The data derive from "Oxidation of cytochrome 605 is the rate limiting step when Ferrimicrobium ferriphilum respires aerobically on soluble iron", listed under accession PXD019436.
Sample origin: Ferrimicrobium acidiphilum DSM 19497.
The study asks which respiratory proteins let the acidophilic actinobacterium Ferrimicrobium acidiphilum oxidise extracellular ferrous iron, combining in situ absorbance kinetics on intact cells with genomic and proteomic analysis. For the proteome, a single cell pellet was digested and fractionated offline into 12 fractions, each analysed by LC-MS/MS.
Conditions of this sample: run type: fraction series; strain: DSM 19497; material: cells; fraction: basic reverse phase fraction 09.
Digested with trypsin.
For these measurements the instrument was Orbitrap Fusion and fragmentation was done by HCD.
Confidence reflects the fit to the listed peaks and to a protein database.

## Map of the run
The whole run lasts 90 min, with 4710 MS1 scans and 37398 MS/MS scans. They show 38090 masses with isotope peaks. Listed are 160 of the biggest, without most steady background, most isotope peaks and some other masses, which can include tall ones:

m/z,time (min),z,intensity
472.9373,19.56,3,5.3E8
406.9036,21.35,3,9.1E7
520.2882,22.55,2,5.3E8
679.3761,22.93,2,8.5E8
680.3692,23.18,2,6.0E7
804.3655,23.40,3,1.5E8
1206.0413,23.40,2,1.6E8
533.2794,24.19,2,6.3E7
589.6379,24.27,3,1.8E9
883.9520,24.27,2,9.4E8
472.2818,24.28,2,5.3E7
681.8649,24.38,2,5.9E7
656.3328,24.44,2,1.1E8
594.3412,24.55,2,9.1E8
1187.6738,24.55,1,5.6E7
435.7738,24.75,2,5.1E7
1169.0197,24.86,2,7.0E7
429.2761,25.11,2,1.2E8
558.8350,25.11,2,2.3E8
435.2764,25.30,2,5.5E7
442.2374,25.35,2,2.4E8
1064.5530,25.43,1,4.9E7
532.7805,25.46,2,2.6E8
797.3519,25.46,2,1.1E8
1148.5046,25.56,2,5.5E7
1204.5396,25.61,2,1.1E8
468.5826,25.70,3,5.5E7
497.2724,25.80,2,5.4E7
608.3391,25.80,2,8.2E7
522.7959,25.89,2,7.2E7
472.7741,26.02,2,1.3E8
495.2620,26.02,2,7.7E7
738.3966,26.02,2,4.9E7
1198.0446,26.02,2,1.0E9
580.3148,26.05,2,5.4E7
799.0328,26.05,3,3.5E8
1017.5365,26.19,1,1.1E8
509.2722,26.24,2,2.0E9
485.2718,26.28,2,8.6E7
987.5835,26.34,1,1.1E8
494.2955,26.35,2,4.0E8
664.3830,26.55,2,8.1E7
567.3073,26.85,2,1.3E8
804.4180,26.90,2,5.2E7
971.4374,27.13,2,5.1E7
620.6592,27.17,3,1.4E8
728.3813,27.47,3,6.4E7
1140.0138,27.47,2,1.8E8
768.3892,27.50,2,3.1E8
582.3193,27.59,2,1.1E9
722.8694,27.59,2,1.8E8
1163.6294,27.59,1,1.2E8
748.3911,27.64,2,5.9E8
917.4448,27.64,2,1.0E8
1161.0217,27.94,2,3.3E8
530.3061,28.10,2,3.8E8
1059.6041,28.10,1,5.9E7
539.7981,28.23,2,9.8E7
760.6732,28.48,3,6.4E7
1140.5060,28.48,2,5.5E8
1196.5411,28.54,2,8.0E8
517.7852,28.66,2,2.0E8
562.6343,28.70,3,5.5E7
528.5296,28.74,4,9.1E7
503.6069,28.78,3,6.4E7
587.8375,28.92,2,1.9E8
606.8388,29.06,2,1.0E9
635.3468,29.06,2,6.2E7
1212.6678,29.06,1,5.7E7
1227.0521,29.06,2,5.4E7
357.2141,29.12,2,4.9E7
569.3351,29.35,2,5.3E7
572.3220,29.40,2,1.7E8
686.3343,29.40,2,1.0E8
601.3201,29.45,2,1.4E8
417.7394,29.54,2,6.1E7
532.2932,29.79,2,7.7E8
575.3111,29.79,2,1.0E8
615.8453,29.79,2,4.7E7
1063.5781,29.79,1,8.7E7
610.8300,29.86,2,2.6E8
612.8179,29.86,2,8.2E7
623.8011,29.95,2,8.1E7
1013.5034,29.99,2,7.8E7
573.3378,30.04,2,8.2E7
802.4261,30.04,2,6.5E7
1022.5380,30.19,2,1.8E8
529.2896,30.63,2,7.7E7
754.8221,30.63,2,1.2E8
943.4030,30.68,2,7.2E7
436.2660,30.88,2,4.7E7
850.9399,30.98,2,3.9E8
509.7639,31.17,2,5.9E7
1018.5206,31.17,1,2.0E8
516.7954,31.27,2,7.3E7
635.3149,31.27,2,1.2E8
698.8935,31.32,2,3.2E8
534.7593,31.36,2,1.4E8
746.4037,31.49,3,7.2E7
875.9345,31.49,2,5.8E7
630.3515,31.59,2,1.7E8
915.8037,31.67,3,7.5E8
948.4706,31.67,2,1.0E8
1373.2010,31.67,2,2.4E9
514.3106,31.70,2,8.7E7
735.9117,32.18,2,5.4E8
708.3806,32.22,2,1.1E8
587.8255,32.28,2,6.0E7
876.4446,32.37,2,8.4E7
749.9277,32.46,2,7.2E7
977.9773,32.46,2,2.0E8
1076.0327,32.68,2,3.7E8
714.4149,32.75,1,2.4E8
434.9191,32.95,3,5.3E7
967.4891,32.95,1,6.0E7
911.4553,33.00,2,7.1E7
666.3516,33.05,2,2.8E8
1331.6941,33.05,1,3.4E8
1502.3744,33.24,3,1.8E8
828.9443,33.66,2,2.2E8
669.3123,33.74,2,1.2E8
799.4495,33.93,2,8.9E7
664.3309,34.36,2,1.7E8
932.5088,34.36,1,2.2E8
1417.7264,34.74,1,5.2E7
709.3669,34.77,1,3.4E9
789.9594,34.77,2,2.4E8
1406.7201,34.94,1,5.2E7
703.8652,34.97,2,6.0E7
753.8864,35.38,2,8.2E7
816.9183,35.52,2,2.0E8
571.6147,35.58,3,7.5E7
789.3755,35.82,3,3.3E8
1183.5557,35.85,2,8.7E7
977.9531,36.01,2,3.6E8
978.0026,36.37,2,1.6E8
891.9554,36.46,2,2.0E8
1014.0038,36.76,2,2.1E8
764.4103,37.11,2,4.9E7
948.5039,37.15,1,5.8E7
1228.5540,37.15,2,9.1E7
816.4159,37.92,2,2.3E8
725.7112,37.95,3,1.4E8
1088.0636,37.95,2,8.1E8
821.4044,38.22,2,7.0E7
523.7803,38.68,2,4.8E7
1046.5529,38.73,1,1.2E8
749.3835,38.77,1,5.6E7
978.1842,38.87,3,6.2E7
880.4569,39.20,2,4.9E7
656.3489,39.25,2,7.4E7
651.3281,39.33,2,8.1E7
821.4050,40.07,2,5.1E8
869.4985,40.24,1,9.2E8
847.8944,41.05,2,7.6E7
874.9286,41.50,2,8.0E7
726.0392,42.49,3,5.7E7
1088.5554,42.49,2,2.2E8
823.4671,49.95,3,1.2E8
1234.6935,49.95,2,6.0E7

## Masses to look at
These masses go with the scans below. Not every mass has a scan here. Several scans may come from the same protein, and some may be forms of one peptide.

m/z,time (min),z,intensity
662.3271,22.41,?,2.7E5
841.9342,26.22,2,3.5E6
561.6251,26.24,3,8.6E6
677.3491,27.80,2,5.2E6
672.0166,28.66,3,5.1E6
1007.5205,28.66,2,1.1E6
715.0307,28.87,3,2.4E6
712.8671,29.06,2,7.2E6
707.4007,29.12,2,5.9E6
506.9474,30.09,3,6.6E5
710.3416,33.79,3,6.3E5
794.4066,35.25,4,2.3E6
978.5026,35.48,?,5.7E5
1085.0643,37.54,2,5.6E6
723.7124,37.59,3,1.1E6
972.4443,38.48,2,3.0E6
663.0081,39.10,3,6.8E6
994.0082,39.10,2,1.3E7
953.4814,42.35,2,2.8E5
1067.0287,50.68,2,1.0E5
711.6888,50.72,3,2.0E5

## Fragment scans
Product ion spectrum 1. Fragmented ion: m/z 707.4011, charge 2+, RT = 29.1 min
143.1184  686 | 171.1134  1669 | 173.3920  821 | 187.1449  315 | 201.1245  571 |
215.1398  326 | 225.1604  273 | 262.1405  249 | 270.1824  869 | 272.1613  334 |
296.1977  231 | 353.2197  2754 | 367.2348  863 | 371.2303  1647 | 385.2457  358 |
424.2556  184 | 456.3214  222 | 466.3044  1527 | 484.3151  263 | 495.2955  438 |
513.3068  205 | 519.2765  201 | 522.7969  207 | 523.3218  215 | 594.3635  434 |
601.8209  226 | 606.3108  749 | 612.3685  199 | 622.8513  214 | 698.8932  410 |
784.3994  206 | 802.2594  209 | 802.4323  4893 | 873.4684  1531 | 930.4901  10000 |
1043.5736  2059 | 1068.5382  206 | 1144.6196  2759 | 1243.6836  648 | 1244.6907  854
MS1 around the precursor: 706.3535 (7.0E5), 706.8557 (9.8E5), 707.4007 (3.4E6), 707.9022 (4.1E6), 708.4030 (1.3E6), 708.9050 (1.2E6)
Candidates, best first:
1) AVVTIGAPVSGSIDK | 99%
Protein: Dihydrolipoamide acetyltransferase component of pyruvate dehydrogenase complex (pdhC2, A0A0D8FX82)
Matched peaks:
143.1184  686 [a2] | 171.1134  1669 [b2] | 173.3920  821 [?] | 187.1449  315 [internal TI-CO] | 201.1245  571 [internal VT] |
215.1398  326 [internal TI] | 225.1604  273 [?] | 262.1405  249 [y2] | 270.1824  869 [b3] | 272.1613  334 [internal TIG] |
296.1977  231 [?] | 353.2197  2754 [b4-H2O] | 367.2348  863 [?] | 371.2303  1647 [b4] | 385.2457  358 [?] |
424.2556  184 [?] | 456.3214  222 [a5] | 466.3044  1527 [b5-H2O] | 484.3151  263 [b5] | 495.2955  438 [?] |
513.3068  205 [?] | 519.2765  201 [y5] | 522.7969  207 [?] | 523.3218  215 [b6-H2O] | 594.3635  434 [b7-H2O] |
601.8209  226 [?] | 606.3108  749 [y6] | 612.3685  199 [b7] | 622.8513  214 [?] | 698.8932  410 [parent-NH3^2] |
784.3994  206 [?] | 802.2594  209 [?] | 802.4323  4893 [y8] | 873.4684  1531 [y9] | 930.4901  10000 [y10] |
1043.5736  2059 [y11] | 1068.5382  206 [?] | 1144.6196  2759 [y12] | 1243.6836  648 [y13] | 1244.6907  854 [y13 isotope]

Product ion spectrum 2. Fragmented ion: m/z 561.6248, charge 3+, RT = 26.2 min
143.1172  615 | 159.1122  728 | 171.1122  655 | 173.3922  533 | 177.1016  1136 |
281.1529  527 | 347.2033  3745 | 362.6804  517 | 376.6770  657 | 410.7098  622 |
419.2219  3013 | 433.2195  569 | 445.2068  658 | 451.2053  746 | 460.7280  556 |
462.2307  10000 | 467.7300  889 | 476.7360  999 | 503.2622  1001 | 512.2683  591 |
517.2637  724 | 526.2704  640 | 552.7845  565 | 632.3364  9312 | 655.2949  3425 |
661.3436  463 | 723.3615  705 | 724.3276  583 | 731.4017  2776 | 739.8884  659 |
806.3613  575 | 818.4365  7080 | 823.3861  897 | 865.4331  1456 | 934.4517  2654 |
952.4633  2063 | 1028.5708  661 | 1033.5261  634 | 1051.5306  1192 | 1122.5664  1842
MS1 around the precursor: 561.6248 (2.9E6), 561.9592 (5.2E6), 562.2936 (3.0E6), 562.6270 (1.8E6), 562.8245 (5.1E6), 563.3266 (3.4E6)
Candidates, best first:
1) GFANHQPLSVAVN[+0.9840]ATR | 99%
Protein: Transport permease protein (drrB, A0A0D8FX84)
Matched peaks:
143.1172  615 [internal VA-CO] | 159.1122  728 [?] | 171.1122  655 [internal VA] | 173.3922  533 [?] | 177.1016  1136 [a2] |
281.1529  527 [y5^2] | 347.2033  3745 [y3] | 362.6804  517 [?] | 376.6770  657 [b7^2] | 410.7098  622 [?] |
419.2219  3013 [?] | 433.2195  569 [b8^2] | 445.2068  658 [y4-NH3] | 451.2053  746 [internal ANHQ] | 460.7280  556 [?] |
462.2307  10000 [y4] | 467.7300  889 [b9-H2O^2] | 476.7360  999 [b9^2] | 503.2622  1001 [?] | 512.2683  591 [?] |
517.2637  724 [b10-H2O^2] | 526.2704  640 [b10^2] | 552.7845  565 [b11-H2O^2] | 632.3364  9312 [y6] | 655.2949  3425 [b6] |
661.3436  463 [?] | 723.3615  705 [?] | 724.3276  583 [?] | 731.4017  2776 [y7] | 739.8884  659 [y14^2] |
806.3613  575 [?] | 818.4365  7080 [y8] | 823.3861  897 [?] | 865.4331  1456 [b8] | 934.4517  2654 [b9-H2O] |
952.4633  2063 [b9] | 1028.5708  661 [y10] | 1033.5261  634 [b10-H2O] | 1051.5306  1192 [b10] | 1122.5664  1842 [b11]

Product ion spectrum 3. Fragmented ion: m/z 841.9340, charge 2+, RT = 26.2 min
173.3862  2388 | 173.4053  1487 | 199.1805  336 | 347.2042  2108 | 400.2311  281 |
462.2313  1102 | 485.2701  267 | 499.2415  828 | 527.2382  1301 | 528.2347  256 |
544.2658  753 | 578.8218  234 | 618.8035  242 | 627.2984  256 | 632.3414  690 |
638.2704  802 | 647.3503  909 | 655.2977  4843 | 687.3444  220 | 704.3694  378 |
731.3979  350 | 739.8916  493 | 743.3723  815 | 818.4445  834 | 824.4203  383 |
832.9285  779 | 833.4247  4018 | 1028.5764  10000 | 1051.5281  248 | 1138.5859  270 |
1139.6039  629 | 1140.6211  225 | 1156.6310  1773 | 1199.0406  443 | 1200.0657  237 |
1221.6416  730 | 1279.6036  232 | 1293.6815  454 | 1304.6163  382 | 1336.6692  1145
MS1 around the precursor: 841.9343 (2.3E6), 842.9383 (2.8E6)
Same neutral mass as scan 2, at another charge and at about the same time. Recurring here: that scan's b6, b10, y3, y4, y6, y8, y10 and y14^2.
Candidates, best first:
1) GFANHQPLSVAVN[+0.9840]ATR | 99%
Protein: Transport permease protein (drrB, A0A0D8FX84)
Matched peaks:
173.3862  2388 [?] | 173.4053  1487 [?] | 199.1805  336 [?] | 347.2042  2108 [y3] | 400.2311  281 [?] |
462.2313  1102 [y4] | 485.2701  267 [?] | 499.2415  828 [a5] | 527.2382  1301 [b5] | 528.2347  256 [?] |
544.2658  753 [?] | 578.8218  234 [y11^2] | 618.8035  242 [?] | 627.2984  256 [a6] | 632.3414  690 [y6] |
638.2704  802 [b6-NH3] | 647.3503  909 [y12^2] | 655.2977  4843 [b6] | 687.3444  220 [?] | 704.3694  378 [y13^2] |
731.3979  350 [?] | 739.8916  493 [y14^2] | 743.3723  815 [?] | 818.4445  834 [y8] | 824.4203  383 [?] |
832.9285  779 [parent-H2O^2] | 833.4247  4018 [parent-NH3^2] | 1028.5764  10000 [y10] | 1051.5281  248 [b10] | 1138.5859  270 [?] |
1139.6039  629 [y11-NH3] | 1140.6211  225 [?] | 1156.6310  1773 [y11] | 1199.0406  443 [?] | 1200.0657  237 [?] |
1221.6416  730 [b12] | 1279.6036  232 [?] | 1293.6815  454 [y12] | 1304.6163  382 [?] | 1336.6692  1145 [b13]

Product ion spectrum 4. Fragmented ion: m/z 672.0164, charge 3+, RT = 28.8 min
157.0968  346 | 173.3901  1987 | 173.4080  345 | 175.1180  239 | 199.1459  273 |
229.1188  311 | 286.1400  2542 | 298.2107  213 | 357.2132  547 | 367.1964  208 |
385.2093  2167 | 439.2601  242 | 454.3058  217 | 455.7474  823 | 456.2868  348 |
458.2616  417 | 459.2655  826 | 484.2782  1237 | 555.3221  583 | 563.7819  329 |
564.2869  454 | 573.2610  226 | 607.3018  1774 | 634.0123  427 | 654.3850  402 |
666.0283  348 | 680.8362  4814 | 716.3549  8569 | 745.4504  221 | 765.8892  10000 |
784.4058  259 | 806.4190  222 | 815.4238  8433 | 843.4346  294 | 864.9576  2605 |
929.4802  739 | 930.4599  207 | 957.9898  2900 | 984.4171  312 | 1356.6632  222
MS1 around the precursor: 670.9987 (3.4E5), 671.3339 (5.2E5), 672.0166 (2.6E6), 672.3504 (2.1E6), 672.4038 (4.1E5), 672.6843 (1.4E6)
Candidates, best first:
1) VGEVVVAFSTDQAGPRPER | 99%
Protein: Dihydrolipoamide acetyltransferase component of pyruvate dehydrogenase complex (pdhC2, A0A0D8FX82)
Matched peaks:
157.0968  346 [b2] | 173.3901  1987 [?] | 173.4080  345 [?] | 175.1180  239 [y1] | 199.1459  273 [internal VV] |
229.1188  311 [internal EV] | 286.1400  2542 [b3] | 298.2107  213 [internal VVV] | 357.2132  547 [a4] | 367.1964  208 [b4-H2O] |
385.2093  2167 [b4] | 439.2601  242 [?] | 454.3058  217 [?] | 455.7474  823 [y8^2] | 456.2868  348 [?] |
458.2616  417 [?] | 459.2655  826 [?] | 484.2782  1237 [b5] | 555.3221  583 [?] | 563.7819  329 [y10^2] |
564.2869  454 [y10^2 isotope] | 573.2610  226 [?] | 607.3018  1774 [y11^2] | 634.0123  427 [?] | 654.3850  402 [b7] |
666.0283  348 [?] | 680.8362  4814 [y12^2] | 716.3549  8569 [y13^2] | 745.4504  221 [?] | 765.8892  10000 [y14^2] |
784.4058  259 [?] | 806.4190  222 [y15-H2O^2] | 815.4238  8433 [y15^2] | 843.4346  294 [?] | 864.9576  2605 [y16^2] |
929.4802  739 [y17^2] | 930.4599  207 [?] | 957.9898  2900 [y18^2] | 984.4171  312 [?] | 1356.6632  222 [?]

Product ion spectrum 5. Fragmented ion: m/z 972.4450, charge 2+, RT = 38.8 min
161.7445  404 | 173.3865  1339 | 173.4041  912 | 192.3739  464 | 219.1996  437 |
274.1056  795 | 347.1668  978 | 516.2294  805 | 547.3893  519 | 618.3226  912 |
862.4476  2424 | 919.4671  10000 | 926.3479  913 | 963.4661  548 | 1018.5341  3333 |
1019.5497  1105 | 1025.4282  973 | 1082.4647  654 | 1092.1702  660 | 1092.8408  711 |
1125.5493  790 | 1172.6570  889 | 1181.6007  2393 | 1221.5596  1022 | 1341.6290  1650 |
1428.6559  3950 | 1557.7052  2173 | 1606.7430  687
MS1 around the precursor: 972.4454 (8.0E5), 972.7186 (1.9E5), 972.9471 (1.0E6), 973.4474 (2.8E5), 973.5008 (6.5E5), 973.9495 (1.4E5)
Candidates, best first:
1) DASLQ[+0.9840]SC[+57.0215]YVGPFSAIGDR | 99%
Protein: Glucose-1-phosphate thymidylyltransferase (rmlA, A0A0D8FY68)
Matched peaks:
161.7445  404 [?] | 173.3865  1339 [?] | 173.4041  912 [?] | 192.3739  464 [?] | 219.1996  437 [?] |
274.1056  795 [b3] | 347.1668  978 [y3] | 516.2294  805 [b5] | 547.3893  519 [?] | 618.3226  912 [y6] |
862.4476  2424 [y8] | 919.4671  10000 [y9] | 926.3479  913 [b8] | 963.4661  548 [?] | 1018.5341  3333 [y10] |
1019.5497  1105 [?] | 1025.4282  973 [b9] | 1082.4647  654 [b10] | 1092.1702  660 [?] | 1092.8408  711 [?] |
1125.5493  790 [?] | 1172.6570  889 [?] | 1181.6007  2393 [y11] | 1221.5596  1022 [?] | 1341.6290  1650 [y12] |
1428.6559  3950 [y13] | 1557.7052  2173 [y14] | 1606.7430  687 [?]

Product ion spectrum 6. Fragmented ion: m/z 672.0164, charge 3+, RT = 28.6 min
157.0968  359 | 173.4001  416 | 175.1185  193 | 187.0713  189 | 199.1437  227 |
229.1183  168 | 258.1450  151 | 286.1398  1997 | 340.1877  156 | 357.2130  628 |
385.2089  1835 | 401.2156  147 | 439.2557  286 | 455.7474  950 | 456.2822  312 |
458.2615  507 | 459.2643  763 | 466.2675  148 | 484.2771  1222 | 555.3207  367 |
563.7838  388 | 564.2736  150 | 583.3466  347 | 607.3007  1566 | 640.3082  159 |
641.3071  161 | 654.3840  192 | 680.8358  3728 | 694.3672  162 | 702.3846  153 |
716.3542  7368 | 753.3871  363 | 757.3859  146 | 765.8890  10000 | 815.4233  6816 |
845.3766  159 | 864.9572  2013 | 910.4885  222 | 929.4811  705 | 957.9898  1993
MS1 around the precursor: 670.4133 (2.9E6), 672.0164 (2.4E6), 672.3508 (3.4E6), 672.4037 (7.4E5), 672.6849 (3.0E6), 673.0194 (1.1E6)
The same precursor as scan 4 and at about the same time. Recurring here: scan 4's y11^2, y12^2, y13^2, y14^2, y15^2, y16^2, y17^2 and y18^2.
Candidates, best first:
1) VGEVVVAFSTDQAGPRPER | 99%
Protein: Dihydrolipoamide acetyltransferase component of pyruvate dehydrogenase complex (pdhC2, A0A0D8FX82)
Matched peaks:
157.0968  359 [b2] | 173.4001  416 [?] | 175.1185  193 [y1] | 187.0713  189 [internal GE] | 199.1437  227 [internal VV] |
229.1183  168 [internal EV] | 258.1450  151 [a3] | 286.1398  1997 [b3] | 340.1877  156 [?] | 357.2130  628 [a4] |
385.2089  1835 [b4] | 401.2156  147 [y3] | 439.2557  286 [?] | 455.7474  950 [y8^2] | 456.2822  312 [a5] |
458.2615  507 [?] | 459.2643  763 [?] | 466.2675  148 [b5-H2O] | 484.2771  1222 [b5] | 555.3207  367 [?] |
563.7838  388 [y10^2] | 564.2736  150 [?] | 583.3466  347 [b6] | 607.3007  1566 [y11^2] | 640.3082  159 [?] |
641.3071  161 [?] | 654.3840  192 [b7] | 680.8358  3728 [y12^2] | 694.3672  162 [y6-NH3] | 702.3846  153 [?] |
716.3542  7368 [y13^2] | 753.3871  363 [?] | 757.3859  146 [?] | 765.8890  10000 [y14^2] | 815.4233  6816 [y15^2] |
845.3766  159 [?] | 864.9572  2013 [y16^2] | 910.4885  222 [y8] | 929.4811  705 [y17^2] | 957.9898  1993 [y18^2]

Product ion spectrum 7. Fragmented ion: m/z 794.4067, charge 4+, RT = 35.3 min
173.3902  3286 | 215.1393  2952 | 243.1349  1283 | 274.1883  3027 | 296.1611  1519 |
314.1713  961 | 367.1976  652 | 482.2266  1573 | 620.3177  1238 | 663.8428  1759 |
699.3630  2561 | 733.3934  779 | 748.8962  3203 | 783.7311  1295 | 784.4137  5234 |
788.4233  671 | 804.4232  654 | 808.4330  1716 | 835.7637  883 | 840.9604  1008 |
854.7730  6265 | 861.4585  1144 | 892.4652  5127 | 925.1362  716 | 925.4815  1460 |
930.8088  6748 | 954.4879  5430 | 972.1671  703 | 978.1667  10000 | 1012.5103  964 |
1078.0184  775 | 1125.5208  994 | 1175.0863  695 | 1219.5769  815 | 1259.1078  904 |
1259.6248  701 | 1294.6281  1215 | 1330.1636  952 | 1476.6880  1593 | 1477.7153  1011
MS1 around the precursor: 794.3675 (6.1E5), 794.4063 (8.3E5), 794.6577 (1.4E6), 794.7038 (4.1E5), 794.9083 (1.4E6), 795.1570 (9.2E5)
Candidates, best first:
1) ELAADLGRPPTEDEIAVASNLSHSQLADVR | 99%
Protein: RNA polymerase sigma factor SigA (sigA, A0A0D8FTL8)
Matched peaks:
173.3902  3286 [?] | 215.1393  2952 [a2] | 243.1349  1283 [b2] | 274.1883  3027 [y2] | 296.1611  1519 [b3-H2O] |
314.1713  961 [b3] | 367.1976  652 [b4-H2O] | 482.2266  1573 [b5-H2O] | 620.3177  1238 [?] | 663.8428  1759 [y12^2] |
699.3630  2561 [y13^2] | 733.3934  779 [?] | 748.8962  3203 [y14^2] | 783.7311  1295 [y22^3] | 784.4137  5234 [y15^2] |
788.4233  671 [y7] | 804.4232  654 [?] | 808.4330  1716 [b8-H2O] | 835.7637  883 [y23^3] | 840.9604  1008 [y16^2] |
854.7730  6265 [y24^3] | 861.4585  1144 [?] | 892.4652  5127 [y25^3] | 925.1362  716 [?] | 925.4815  1460 [y8] |
930.8088  6748 [y26^3] | 954.4879  5430 [y27^3] | 972.1671  703 [?] | 978.1667  10000 [y28^3] | 1012.5103  964 [y9] |
1078.0184  775 [?] | 1125.5208  994 [?] | 1175.0863  695 [y22^2] | 1219.5769  815 [?] | 1259.1078  904 [?] |
1259.6248  701 [?] | 1294.6281  1215 [?] | 1330.1636  952 [?] | 1476.6880  1593 [b14-H2O] | 1477.7153  1011 [?]

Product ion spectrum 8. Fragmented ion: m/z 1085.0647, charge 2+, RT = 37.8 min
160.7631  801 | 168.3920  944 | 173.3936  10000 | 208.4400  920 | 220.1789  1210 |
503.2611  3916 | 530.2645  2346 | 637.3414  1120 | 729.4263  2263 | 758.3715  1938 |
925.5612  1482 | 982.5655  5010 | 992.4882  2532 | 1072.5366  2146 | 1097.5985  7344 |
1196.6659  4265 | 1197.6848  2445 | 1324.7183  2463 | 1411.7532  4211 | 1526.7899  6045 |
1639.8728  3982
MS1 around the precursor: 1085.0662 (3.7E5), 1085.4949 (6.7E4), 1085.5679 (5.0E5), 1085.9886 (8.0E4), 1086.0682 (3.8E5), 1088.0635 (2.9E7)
Candidates, best first:
1) IMGEVIDSQVDGPVLIEAGAR | 99%
Protein: Glucose-1-phosphate thymidylyltransferase (rmlA, A0A0D8FY68)
Matched peaks:
160.7631  801 [?] | 168.3920  944 [?] | 173.3936  10000 [?] | 208.4400  920 [?] | 220.1789  1210 [?] |
503.2611  3916 [y5] | 530.2645  2346 [b5] | 637.3414  1120 [?] | 729.4263  2263 [y7] | 758.3715  1938 [b7] |
925.5612  1482 [y9] | 982.5655  5010 [y10] | 992.4882  2532 [?] | 1072.5366  2146 [b10] | 1097.5985  7344 [y11] |
1196.6659  4265 [y12] | 1197.6848  2445 [?] | 1324.7183  2463 [y13] | 1411.7532  4211 [y14] | 1526.7899  6045 [y15] |
1639.8728  3982 [y16]

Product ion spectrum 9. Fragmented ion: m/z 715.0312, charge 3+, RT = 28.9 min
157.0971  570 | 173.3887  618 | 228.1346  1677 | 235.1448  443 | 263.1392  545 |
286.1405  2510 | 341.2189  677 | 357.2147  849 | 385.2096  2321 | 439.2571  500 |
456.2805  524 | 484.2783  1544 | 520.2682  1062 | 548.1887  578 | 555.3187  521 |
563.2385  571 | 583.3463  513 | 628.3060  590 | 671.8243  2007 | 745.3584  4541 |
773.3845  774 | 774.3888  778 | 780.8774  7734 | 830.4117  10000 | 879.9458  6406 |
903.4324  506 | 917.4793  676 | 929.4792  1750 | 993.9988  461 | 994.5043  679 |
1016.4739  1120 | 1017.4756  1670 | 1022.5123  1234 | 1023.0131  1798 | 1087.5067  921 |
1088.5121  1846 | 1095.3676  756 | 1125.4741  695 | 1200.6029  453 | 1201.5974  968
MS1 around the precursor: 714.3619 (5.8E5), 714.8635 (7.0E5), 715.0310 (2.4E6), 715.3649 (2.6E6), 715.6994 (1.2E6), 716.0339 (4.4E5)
Against scan 4, this peptide measures about 129.04 Da heavier. Recurring here: that scan's b2, b3, b4 and b5. Shifted by that mass, divided by the ion's charge: that scan's y8^2 to 520.2682 (y9^2 here), y10^2 to 628.3060 (y11^2 here), y11^2 to 671.8243 (y12^2 here), y12^2 to 745.3584 (y13^2 here), y13^2 to 780.8774 (y14^2 here).
Candidates, best first:
1) VGEVVVAFSTDQAGPRPERE | 99%
Protein: Dihydrolipoamide acetyltransferase component of pyruvate dehydrogenase complex (pdhC2, A0A0D8FX82)
Matched peaks:
157.0971  570 [b2] | 173.3887  618 [?] | 228.1346  1677 [?] | 235.1448  443 [?] | 263.1392  545 [?] |
286.1405  2510 [b3] | 341.2189  677 [?] | 357.2147  849 [a4] | 385.2096  2321 [b4] | 439.2571  500 [?] |
456.2805  524 [a5] | 484.2783  1544 [b5] | 520.2682  1062 [y9^2] | 548.1887  578 [?] | 555.3187  521 [?] |
563.2385  571 [?] | 583.3463  513 [b6] | 628.3060  590 [y11^2] | 671.8243  2007 [y12^2] | 745.3584  4541 [y13^2] |
773.3845  774 [?] | 774.3888  778 [?] | 780.8774  7734 [y14^2] | 830.4117  10000 [y15^2] | 879.9458  6406 [y16^2] |
903.4324  506 [?] | 917.4793  676 [?] | 929.4792  1750 [y17^2] | 993.9988  461 [y18^2] | 994.5043  679 [y18^2 isotope] |
1016.4739  1120 [?] | 1017.4756  1670 [?] | 1022.5123  1234 [y19^2] | 1023.0131  1798 [y19^2 isotope] | 1087.5067  921 [?] |
1088.5121  1846 [?] | 1095.3676  756 [?] | 1125.4741  695 [?] | 1200.6029  453 [?] | 1201.5974  968 [?]

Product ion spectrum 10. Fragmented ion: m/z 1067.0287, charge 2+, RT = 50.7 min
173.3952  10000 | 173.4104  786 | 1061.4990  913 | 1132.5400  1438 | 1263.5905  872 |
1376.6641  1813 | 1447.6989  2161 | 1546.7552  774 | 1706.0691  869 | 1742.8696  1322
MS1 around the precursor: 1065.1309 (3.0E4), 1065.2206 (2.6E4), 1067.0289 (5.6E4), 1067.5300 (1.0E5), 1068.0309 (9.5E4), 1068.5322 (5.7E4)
Candidates, best first:
1) ATMSPVVAIMANLMAGSTPDR | 90%
Protein: Putative oxidoreductasec (FEAC_04140, A0A0D8FWK3)
Matched peaks:
173.3952  10000 [?] | 173.4104  786 [?] | 1061.4990  913 [y10] | 1132.5400  1438 [y11] | 1263.5905  872 [y12] |
1376.6641  1813 [y13] | 1447.6989  2161 [y14] | 1546.7552  774 [y15] | 1706.0691  869 [?] | 1742.8696  1322 [y17]

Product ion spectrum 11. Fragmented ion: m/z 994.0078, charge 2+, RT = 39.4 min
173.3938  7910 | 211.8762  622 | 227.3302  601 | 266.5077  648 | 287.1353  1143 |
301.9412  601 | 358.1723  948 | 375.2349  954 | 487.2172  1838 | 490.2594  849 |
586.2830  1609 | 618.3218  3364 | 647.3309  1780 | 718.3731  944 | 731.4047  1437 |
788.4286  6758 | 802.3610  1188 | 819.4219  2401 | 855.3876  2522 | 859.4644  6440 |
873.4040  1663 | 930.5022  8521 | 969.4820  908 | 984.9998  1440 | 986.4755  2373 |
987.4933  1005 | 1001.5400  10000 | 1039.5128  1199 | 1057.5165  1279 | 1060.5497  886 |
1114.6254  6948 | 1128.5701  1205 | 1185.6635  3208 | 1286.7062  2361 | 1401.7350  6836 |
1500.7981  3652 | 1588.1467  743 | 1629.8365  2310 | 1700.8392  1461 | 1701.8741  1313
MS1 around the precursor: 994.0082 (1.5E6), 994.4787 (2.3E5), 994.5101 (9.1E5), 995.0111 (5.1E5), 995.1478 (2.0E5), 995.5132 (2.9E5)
Candidates, best first:
1) SAQAEVDTALAAAGLGADSIR | 99%
Protein: RNA polymerase sigma factor SigA (sigA, A0A0D8FTL8)
Matched peaks:
173.3938  7910 [?] | 211.8762  622 [?] | 227.3302  601 [?] | 266.5077  648 [?] | 287.1353  1143 [b3] |
301.9412  601 [?] | 358.1723  948 [b4] | 375.2349  954 [y3] | 487.2172  1838 [b5] | 490.2594  849 [y4] |
586.2830  1609 [b6] | 618.3218  3364 [y6] | 647.3309  1780 [?] | 718.3731  944 [?] | 731.4047  1437 [y7] |
788.4286  6758 [y8] | 802.3610  1188 [b8] | 819.4219  2401 [?] | 855.3876  2522 [b9-H2O] | 859.4644  6440 [y9] |
873.4040  1663 [b9] | 930.5022  8521 [y10] | 969.4820  908 [?] | 984.9998  1440 [parent-H2O^2] | 986.4755  2373 [b10] |
987.4933  1005 [?] | 1001.5400  10000 [y11] | 1039.5128  1199 [b11-H2O] | 1057.5165  1279 [b11] | 1060.5497  886 [?] |
1114.6254  6948 [y12] | 1128.5701  1205 [?] | 1185.6635  3208 [y13] | 1286.7062  2361 [y14] | 1401.7350  6836 [y15] |
1500.7981  3652 [y16] | 1588.1467  743 [?] | 1629.8365  2310 [y17] | 1700.8392  1461 [?] | 1701.8741  1313 [?]

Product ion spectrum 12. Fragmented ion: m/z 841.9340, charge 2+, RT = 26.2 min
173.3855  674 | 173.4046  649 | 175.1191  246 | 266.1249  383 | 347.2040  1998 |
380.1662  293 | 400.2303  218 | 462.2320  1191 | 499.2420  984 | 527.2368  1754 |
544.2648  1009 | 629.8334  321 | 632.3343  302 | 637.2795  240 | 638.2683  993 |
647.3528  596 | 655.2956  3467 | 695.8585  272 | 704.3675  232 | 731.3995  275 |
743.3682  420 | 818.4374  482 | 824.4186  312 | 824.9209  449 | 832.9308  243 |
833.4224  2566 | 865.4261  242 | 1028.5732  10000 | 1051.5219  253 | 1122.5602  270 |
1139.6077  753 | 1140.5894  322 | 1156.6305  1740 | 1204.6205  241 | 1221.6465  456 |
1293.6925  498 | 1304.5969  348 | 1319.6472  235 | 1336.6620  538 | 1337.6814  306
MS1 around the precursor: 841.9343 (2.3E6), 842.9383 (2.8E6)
The same precursor as scan 3 and at about the same time. Recurring here: that scan's y3, y4, y6, y8, y10, y11, y12 and y12^2.
Candidates, best first:
1) GFANHQPLSVAVN[+0.9840]ATR | 99%
Protein: Transport permease protein (drrB, A0A0D8FX84)
Matched peaks:
173.3855  674 [?] | 173.4046  649 [?] | 175.1191  246 [y1] | 266.1249  383 [internal HQ] | 347.2040  1998 [y3] |
380.1662  293 [internal NHQ] | 400.2303  218 [?] | 462.2320  1191 [y4] | 499.2420  984 [a5] | 527.2368  1754 [b5] |
544.2648  1009 [y5-NH3] | 629.8334  321 [?] | 632.3343  302 [y6] | 637.2795  240 [b6-H2O] | 638.2683  993 [b6-NH3] |
647.3528  596 [y12^2] | 655.2956  3467 [b6] | 695.8585  272 [y13-NH3^2] | 704.3675  232 [?] | 731.3995  275 [y7] |
743.3682  420 [?] | 818.4374  482 [y8] | 824.4186  312 [?] | 824.9209  449 [?] | 832.9308  243 [parent-H2O^2] |
833.4224  2566 [parent-NH3^2] | 865.4261  242 [b8] | 1028.5732  10000 [y10] | 1051.5219  253 [b10] | 1122.5602  270 [b11] |
1139.6077  753 [y11-NH3] | 1140.5894  322 [?] | 1156.6305  1740 [y11] | 1204.6205  241 [b12-NH3] | 1221.6465  456 [b12] |
1293.6925  498 [y12] | 1304.5969  348 [?] | 1319.6472  235 [b13-NH3] | 1336.6620  538 [b13] | 1337.6814  306 [?]

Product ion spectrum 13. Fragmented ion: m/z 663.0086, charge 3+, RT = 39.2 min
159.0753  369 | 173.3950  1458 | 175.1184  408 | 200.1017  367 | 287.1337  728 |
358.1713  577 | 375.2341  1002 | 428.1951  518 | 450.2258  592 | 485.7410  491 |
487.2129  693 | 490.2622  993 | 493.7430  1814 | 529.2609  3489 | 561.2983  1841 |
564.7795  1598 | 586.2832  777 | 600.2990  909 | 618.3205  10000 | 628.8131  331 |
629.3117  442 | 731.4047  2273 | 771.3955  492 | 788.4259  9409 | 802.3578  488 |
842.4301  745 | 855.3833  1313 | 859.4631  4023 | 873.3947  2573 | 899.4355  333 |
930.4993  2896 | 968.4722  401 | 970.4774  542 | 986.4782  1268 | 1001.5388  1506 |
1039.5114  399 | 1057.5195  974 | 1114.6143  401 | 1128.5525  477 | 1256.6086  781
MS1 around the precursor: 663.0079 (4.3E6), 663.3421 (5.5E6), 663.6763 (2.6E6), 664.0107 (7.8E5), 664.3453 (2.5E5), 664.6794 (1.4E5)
Same neutral mass as scan 11, at another charge and at about the same time. Shared peaks include that scan's y4, y6, y7, y8, y9, y10, y11 and y12.
Candidates, best first:
1) SAQAEVDTALAAAGLGADSIR | 99%
Protein: RNA polymerase sigma factor SigA (sigA, A0A0D8FTL8)
Matched peaks:
159.0753  369 [b2] | 173.3950  1458 [?] | 175.1184  408 [y1] | 200.1017  367 [internal AQ] | 287.1337  728 [b3] |
358.1713  577 [b4] | 375.2341  1002 [y3] | 428.1951  518 [?] | 450.2258  592 [?] | 485.7410  491 [?] |
487.2129  693 [b5] | 490.2622  993 [y4] | 493.7430  1814 [?] | 529.2609  3489 [?] | 561.2983  1841 [y5] |
564.7795  1598 [?] | 586.2832  777 [b6] | 600.2990  909 [?] | 618.3205  10000 [y6] | 628.8131  331 [?] |
629.3117  442 [?] | 731.4047  2273 [y7] | 771.3955  492 [y8-NH3] | 788.4259  9409 [y8] | 802.3578  488 [b8] |
842.4301  745 [y9-NH3] | 855.3833  1313 [b9-H2O] | 859.4631  4023 [y9] | 873.3947  2573 [b9] | 899.4355  333 [?] |
930.4993  2896 [y10] | 968.4722  401 [b10-H2O] | 970.4774  542 [?] | 986.4782  1268 [b10] | 1001.5388  1506 [y11] |
1039.5114  399 [b11-H2O] | 1057.5195  974 [b11] | 1114.6143  401 [y12] | 1128.5525  477 [b12] | 1256.6086  781 [b14]

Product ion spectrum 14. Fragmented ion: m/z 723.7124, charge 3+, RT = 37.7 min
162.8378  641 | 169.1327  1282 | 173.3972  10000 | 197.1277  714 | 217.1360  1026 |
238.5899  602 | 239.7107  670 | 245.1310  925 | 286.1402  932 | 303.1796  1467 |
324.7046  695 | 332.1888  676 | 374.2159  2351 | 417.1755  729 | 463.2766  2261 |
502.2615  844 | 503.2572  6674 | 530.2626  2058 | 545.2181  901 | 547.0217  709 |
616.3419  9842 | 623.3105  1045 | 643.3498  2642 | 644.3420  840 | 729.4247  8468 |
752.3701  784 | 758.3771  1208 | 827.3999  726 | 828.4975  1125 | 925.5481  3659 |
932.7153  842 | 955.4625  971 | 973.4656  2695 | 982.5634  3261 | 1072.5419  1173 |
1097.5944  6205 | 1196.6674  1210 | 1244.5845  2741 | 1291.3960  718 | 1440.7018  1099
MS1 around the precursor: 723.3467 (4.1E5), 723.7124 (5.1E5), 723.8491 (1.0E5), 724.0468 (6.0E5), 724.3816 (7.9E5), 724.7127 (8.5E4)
The same neutral mass as scan 8, in a different charge state and at about the same time. Recurring here: that scan's b7, b10, y5, y7, y9, y10, y11 and y12.
Candidates, best first:
1) IMGEVIDSQVDGPVLIEAGAR | 99%
Protein: Glucose-1-phosphate thymidylyltransferase (rmlA, A0A0D8FY68)
Matched peaks:
162.8378  641 [?] | 169.1327  1282 [internal PV-CO] | 173.3972  10000 [?] | 197.1277  714 [internal PV] | 217.1360  1026 [a2] |
238.5899  602 [?] | 239.7107  670 [?] | 245.1310  925 [b2] | 286.1402  932 [internal GEV] | 303.1796  1467 [y3] |
324.7046  695 [?] | 332.1888  676 [?] | 374.2159  2351 [y4] | 417.1755  729 [?] | 463.2766  2261 [y9^2] |
502.2615  844 [?] | 503.2572  6674 [y5] | 530.2626  2058 [b5] | 545.2181  901 [?] | 547.0217  709 [?] |
616.3419  9842 [y6] | 623.3105  1045 [?] | 643.3498  2642 [b6] | 644.3420  840 [?] | 729.4247  8468 [y7] |
752.3701  784 [?] | 758.3771  1208 [b7] | 827.3999  726 [b8-H2O] | 828.4975  1125 [y8] | 925.5481  3659 [y9] |
932.7153  842 [?] | 955.4625  971 [b9-H2O] | 973.4656  2695 [b9] | 982.5634  3261 [y10] | 1072.5419  1173 [b10] |
1097.5944  6205 [y11] | 1196.6674  1210 [y12] | 1244.5845  2741 [b12] | 1291.3960  718 [?] | 1440.7018  1099 [b14]

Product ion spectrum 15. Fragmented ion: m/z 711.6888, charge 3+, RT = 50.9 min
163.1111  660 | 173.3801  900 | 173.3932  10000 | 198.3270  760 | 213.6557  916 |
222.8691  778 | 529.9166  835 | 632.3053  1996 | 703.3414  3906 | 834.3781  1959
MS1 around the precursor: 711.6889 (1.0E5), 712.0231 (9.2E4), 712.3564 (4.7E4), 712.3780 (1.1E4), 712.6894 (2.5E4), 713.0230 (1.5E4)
Candidates, best first:
1) ATMSPVVAIMANLMAGSTPDR | 60%
2) something unlisted | 40%
Protein: Putative oxidoreductasec (FEAC_04140, A0A0D8FWK3), if the peptide is right
Matched peaks:
163.1111  660 [?] | 173.3801  900 [?] | 173.3932  10000 [?] | 198.3270  760 [?] | 213.6557  916 [?] |
222.8691  778 [?] | 529.9166  835 [?] | 632.3053  1996 [y6] | 703.3414  3906 [y7] | 834.3781  1959 [y8]

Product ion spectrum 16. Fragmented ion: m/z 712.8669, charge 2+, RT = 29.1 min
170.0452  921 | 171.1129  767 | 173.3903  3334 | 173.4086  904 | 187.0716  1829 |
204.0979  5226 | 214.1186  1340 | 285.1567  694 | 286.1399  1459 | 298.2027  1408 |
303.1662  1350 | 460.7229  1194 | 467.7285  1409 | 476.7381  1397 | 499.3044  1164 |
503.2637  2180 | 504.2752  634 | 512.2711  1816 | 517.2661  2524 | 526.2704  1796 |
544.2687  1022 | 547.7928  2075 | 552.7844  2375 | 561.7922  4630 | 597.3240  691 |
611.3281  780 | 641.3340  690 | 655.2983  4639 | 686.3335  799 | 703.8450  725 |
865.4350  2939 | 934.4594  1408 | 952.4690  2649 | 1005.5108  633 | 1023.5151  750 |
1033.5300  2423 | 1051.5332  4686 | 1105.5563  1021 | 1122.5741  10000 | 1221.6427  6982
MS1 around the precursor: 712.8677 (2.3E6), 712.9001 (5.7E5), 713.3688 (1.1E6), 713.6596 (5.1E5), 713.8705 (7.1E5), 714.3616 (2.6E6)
Against scan 2, the neutral mass is about 258.13 Da lighter. Shared peaks include scan 2's b6, b8, b9, b9^2, b10, b10^2 and b11. Moved by the same mass: that scan's y4 to 204.0979 (y2 here).
Candidates, best first:
1) GFANHQPLSVAVNA | 90%
Protein: Transport permease protein (drrB, A0A0D8FX84)
Matched peaks:
170.0452  921 [?] | 171.1129  767 [internal VA] | 173.3903  3334 [?] | 173.4086  904 [?] | 187.0716  1829 [y2-NH3] |
204.0979  5226 [y2] | 214.1186  1340 [internal VN] | 285.1567  694 [y3-H2O] | 286.1399  1459 [y3-NH3] | 298.2027  1408 [?] |
303.1662  1350 [y3] | 460.7229  1194 [?] | 467.7285  1409 [b9-H2O^2] | 476.7381  1397 [b9^2] | 499.3044  1164 [?] |
503.2637  2180 [?] | 504.2752  634 [?] | 512.2711  1816 [?] | 517.2661  2524 [b10-H2O^2] | 526.2704  1796 [b10^2] |
544.2687  1022 [?] | 547.7928  2075 [?] | 552.7844  2375 [b11-H2O^2] | 561.7922  4630 [b11^2] | 597.3240  691 [?] |
611.3281  780 [b12^2] | 641.3340  690 [?] | 655.2983  4639 [b6] | 686.3335  799 [?] | 703.8450  725 [?] |
865.4350  2939 [b8] | 934.4594  1408 [b9-H2O] | 952.4690  2649 [b9] | 1005.5108  633 [?] | 1023.5151  750 [?] |
1033.5300  2423 [b10-H2O] | 1051.5332  4686 [b10] | 1105.5563  1021 [b11-NH3] | 1122.5741  10000 [b11] | 1221.6427  6982 [b12]

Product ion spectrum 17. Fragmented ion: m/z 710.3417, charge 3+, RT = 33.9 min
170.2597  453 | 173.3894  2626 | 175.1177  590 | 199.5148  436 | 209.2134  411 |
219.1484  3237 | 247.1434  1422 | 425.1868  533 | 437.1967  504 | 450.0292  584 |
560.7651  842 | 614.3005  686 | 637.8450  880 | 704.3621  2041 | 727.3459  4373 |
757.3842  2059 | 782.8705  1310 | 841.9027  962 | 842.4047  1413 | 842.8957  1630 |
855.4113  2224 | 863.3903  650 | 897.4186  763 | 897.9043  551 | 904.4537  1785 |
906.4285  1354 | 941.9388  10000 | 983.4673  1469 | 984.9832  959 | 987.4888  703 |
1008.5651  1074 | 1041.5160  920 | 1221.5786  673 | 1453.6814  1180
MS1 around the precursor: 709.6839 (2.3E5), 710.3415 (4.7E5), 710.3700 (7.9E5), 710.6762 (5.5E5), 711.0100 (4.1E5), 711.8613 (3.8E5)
Candidates, best first:
1) FVAQ[+0.9840]TQPEWHFPADEGLR | 70%
2) FVAQTQ[+0.9840]PEWHFPADEGLR | 25%
Protein: Putative oxidoreductasec (FEAC_04140, A0A0D8FWK3)
Matched peaks (first sequence):
170.2597  453 [?] | 173.3894  2626 [?] | 175.1177  590 [y1] | 199.5148  436 [?] | 209.2134  411 [?] |
219.1484  3237 [a2] | 247.1434  1422 [b2] | 425.1868  533 [?] | 437.1967  504 [?] | 450.0292  584 [?] |
560.7651  842 [?] | 614.3005  686 [y10^2] | 637.8450  880 [?] | 704.3621  2041 [?] | 727.3459  4373 [y12^2] |
757.3842  2059 [y7] | 782.8705  1310 [y13-NH3^2] | 841.9027  962 [y14^2] | 842.4047  1413 [y14^2 isotope] | 842.8957  1630 [?] |
855.4113  2224 [?] | 863.3903  650 [?] | 897.4186  763 [y15-H2O^2] | 897.9043  551 [y15-NH3^2] | 904.4537  1785 [y8] |
906.4285  1354 [y15^2] | 941.9388  10000 [y16^2] | 983.4673  1469 [?] | 984.9832  959 [?] | 987.4888  703 [?] |
1008.5651  1074 [?] | 1041.5160  920 [y9] | 1221.5786  673 [?] | 1453.6814  1180 [y12]

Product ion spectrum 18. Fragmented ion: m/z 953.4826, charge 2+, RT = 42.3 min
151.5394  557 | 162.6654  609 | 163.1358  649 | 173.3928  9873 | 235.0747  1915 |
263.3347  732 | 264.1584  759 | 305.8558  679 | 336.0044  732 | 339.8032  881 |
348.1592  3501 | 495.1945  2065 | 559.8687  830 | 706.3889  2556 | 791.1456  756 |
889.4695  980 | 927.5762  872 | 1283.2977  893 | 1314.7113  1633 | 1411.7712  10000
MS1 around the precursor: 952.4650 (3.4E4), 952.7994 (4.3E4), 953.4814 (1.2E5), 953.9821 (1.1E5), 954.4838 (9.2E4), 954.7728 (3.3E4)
Candidates, best first:
1) SM[+15.9949]LM[+15.9949]PPIEVLLEETGSK | 90%
Protein: DNA-directed RNA polymerase subunit omega (rpoZ, A0A0D8FST9)
Matched peaks:
151.5394  557 [?] | 162.6654  609 [?] | 163.1358  649 [?] | 173.3928  9873 [?] | 235.0747  1915 [b2] |
263.3347  732 [?] | 264.1584  759 [?] | 305.8558  679 [?] | 336.0044  732 [?] | 339.8032  881 [?] |
348.1592  3501 [b3] | 495.1945  2065 [b4] | 559.8687  830 [?] | 706.3889  2556 [y13^2] | 791.1456  756 [?] |
889.4695  980 [?] | 927.5762  872 [?] | 1283.2977  893 [?] | 1314.7113  1633 [y12] | 1411.7712  10000 [y13]

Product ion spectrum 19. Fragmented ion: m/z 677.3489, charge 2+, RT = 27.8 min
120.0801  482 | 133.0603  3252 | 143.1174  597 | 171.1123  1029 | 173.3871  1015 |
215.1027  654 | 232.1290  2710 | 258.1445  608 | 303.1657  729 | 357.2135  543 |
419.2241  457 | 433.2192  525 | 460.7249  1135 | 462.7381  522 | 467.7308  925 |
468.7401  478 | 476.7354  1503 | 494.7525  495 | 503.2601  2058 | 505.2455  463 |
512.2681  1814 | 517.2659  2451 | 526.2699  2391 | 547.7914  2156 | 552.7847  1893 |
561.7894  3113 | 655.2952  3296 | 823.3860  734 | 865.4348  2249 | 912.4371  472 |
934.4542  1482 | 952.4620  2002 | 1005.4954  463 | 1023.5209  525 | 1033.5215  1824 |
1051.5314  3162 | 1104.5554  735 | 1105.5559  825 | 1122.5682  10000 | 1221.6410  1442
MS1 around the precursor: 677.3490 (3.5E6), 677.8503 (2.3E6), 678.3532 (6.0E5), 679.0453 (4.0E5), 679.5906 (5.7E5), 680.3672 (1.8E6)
Relative to scan 16, this peptide measures about 71.04 Da lighter. The peaks in common include scan 16's b8, b9, b9^2, b10, b10^2, b11, b11^2 and b12. Shifted by that mass: scan 16's y2 to 133.0603 (y1 here), y3 to 232.1290 (y2 here).
Candidates, best first:
1) GFANHQPLSVAVN | 99%
Protein: Transport permease protein (drrB, A0A0D8FX84)
Matched peaks:
120.0801  482 [immonium F] | 133.0603  3252 [y1] | 143.1174  597 [internal VA-CO] | 171.1123  1029 [internal VA] | 173.3871  1015 [?] |
215.1027  654 [y2-NH3] | 232.1290  2710 [y2] | 258.1445  608 [internal SVA] | 303.1657  729 [y3] | 357.2135  543 [internal SVAV] |
419.2241  457 [?] | 433.2192  525 [b8^2] | 460.7249  1135 [?] | 462.7381  522 [?] | 467.7308  925 [b9-H2O^2] |
468.7401  478 [?] | 476.7354  1503 [b9^2] | 494.7525  495 [?] | 503.2601  2058 [?] | 505.2455  463 [?] |
512.2681  1814 [?] | 517.2659  2451 [b10-H2O^2] | 526.2699  2391 [b10^2] | 547.7914  2156 [?] | 552.7847  1893 [b11-H2O^2] |
561.7894  3113 [b11^2] | 655.2952  3296 [b6] | 823.3860  734 [?] | 865.4348  2249 [b8] | 912.4371  472 [?] |
934.4542  1482 [b9-H2O] | 952.4620  2002 [b9] | 1005.4954  463 [?] | 1023.5209  525 [?] | 1033.5215  1824 [b10-H2O] |
1051.5314  3162 [b10] | 1104.5554  735 [b11-H2O] | 1105.5559  825 [b11-H2O isotope] | 1122.5682  10000 [b11] | 1221.6410  1442 [b12]

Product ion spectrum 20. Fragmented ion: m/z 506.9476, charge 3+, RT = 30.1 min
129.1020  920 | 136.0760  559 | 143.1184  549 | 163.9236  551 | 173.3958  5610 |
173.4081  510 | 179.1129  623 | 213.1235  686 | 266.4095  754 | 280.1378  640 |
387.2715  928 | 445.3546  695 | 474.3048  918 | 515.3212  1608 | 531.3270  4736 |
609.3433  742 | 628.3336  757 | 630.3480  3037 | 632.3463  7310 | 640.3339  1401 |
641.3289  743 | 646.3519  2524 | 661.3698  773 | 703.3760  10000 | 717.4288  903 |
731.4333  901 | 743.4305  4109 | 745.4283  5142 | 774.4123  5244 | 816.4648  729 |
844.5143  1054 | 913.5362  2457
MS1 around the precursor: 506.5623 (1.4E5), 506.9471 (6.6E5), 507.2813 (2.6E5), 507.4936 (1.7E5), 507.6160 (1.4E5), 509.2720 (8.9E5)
Candidates, best first:
1) KFGVAEIAGDGSVLR | 99%
Protein: Glucose-1-phosphate thymidylyltransferase (rmlA, A0A0D8FY68)
Matched peaks:
129.1020  920 [?] | 136.0760  559 [?] | 143.1184  549 [?] | 163.9236  551 [?] | 173.3958  5610 [?] |
173.4081  510 [?] | 179.1129  623 [?] | 213.1235  686 [?] | 266.4095  754 [?] | 280.1378  640 [?] |
387.2715  928 [y3] | 445.3546  695 [?] | 474.3048  918 [y4] | 515.3212  1608 [?] | 531.3270  4736 [y5] |
609.3433  742 [?] | 628.3336  757 [?] | 630.3480  3037 [?] | 632.3463  7310 [b6] | 640.3339  1401 [?] |
641.3289  743 [?] | 646.3519  2524 [y6] | 661.3698  773 [?] | 703.3760  10000 [y7] | 717.4288  903 [a7] |
731.4333  901 [?] | 743.4305  4109 [?] | 745.4283  5142 [b7] | 774.4123  5244 [y8] | 816.4648  729 [b8] |
844.5143  1054 [?] | 913.5362  2457 [?]
Probably mixed in: VGILDGPITK, 2+, precursor 506.81. Ions: y5 515.3212, y6 630.3480, y7 743.4305, y9 913.5362

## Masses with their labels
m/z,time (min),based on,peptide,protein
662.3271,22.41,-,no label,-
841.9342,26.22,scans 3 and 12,GFANHQPLSVAVN[+0.9840]ATR,drrB
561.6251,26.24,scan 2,GFANHQPLSVAVN[+0.9840]ATR,drrB
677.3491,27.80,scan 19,GFANHQPLSVAVN,drrB
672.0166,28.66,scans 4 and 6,VGEVVVAFSTDQAGPRPER,pdhC2
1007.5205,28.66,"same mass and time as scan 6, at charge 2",VGEVVVAFSTDQAGPRPER,pdhC2
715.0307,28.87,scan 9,VGEVVVAFSTDQAGPRPERE,pdhC2
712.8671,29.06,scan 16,GFANHQPLSVAVNA,drrB
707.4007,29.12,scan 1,AVVTIGAPVSGSIDK,pdhC2
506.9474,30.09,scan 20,KFGVAEIAGDGSVLR,rmlA
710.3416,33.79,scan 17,FVAQ[+0.9840]TQPEWHFPADEGLR (site uncertain),Putative oxidoreductasec (A0A0D8FWK3)
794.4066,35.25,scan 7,ELAADLGRPPTEDEIAVASNLSHSQLADVR,sigA
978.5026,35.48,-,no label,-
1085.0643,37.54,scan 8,IMGEVIDSQVDGPVLIEAGAR,rmlA
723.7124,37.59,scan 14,IMGEVIDSQVDGPVLIEAGAR,rmlA
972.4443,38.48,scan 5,DASLQ[+0.9840]SC[+57.0215]YVGPFSAIGDR,rmlA
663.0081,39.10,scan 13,SAQAEVDTALAAAGLGADSIR,sigA
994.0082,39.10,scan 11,SAQAEVDTALAAAGLGADSIR,sigA
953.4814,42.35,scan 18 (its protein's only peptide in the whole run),SM[+15.9949]LM[+15.9949]PPIEVLLEETGSK,rpoZ (rests on one peptide)
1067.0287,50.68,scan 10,ATMSPVVAIMANLMAGSTPDR,Putative oxidoreductasec (A0A0D8FWK3)
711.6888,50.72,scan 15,ATMSPVVAIMANLMAGSTPDR (uncertain),"Putative oxidoreductasec (A0A0D8FWK3), if the peptide is right"

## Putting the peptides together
- Scans 1, 4, 6 and 9: 3 peptides of Dihydrolipoamide acetyltransferase component of pyruvate dehydrogenase complex (pdhC2, A0A0D8FX82). These scans cover residues 42-56 and 67-86 of its 424 residues.
- Scans 2, 3, 12, 16 and 19: 3 peptides of Transport permease protein (drrB, A0A0D8FX84). These scans cover residues 217-232 of its 278 residues.
- Scans 5, 8, 14 and 20: 3 peptides of Glucose-1-phosphate thymidylyltransferase (rmlA, A0A0D8FY68). These scans cover residues 142-156, 244-264 and 279-296 of its 355 residues.
- Scans 7, 11 and 13: 2 peptides of RNA polymerase sigma factor SigA (sigA, A0A0D8FTL8). These scans cover residues 19-39 and 164-193 of its 303 residues.
- Scans 10 and 17: 2 peptides of Putative oxidoreductasec (FEAC_04140, A0A0D8FWK3). These scans cover residues 258-275 and 383-403 of its 420 residues. Scan 15 may belong here too.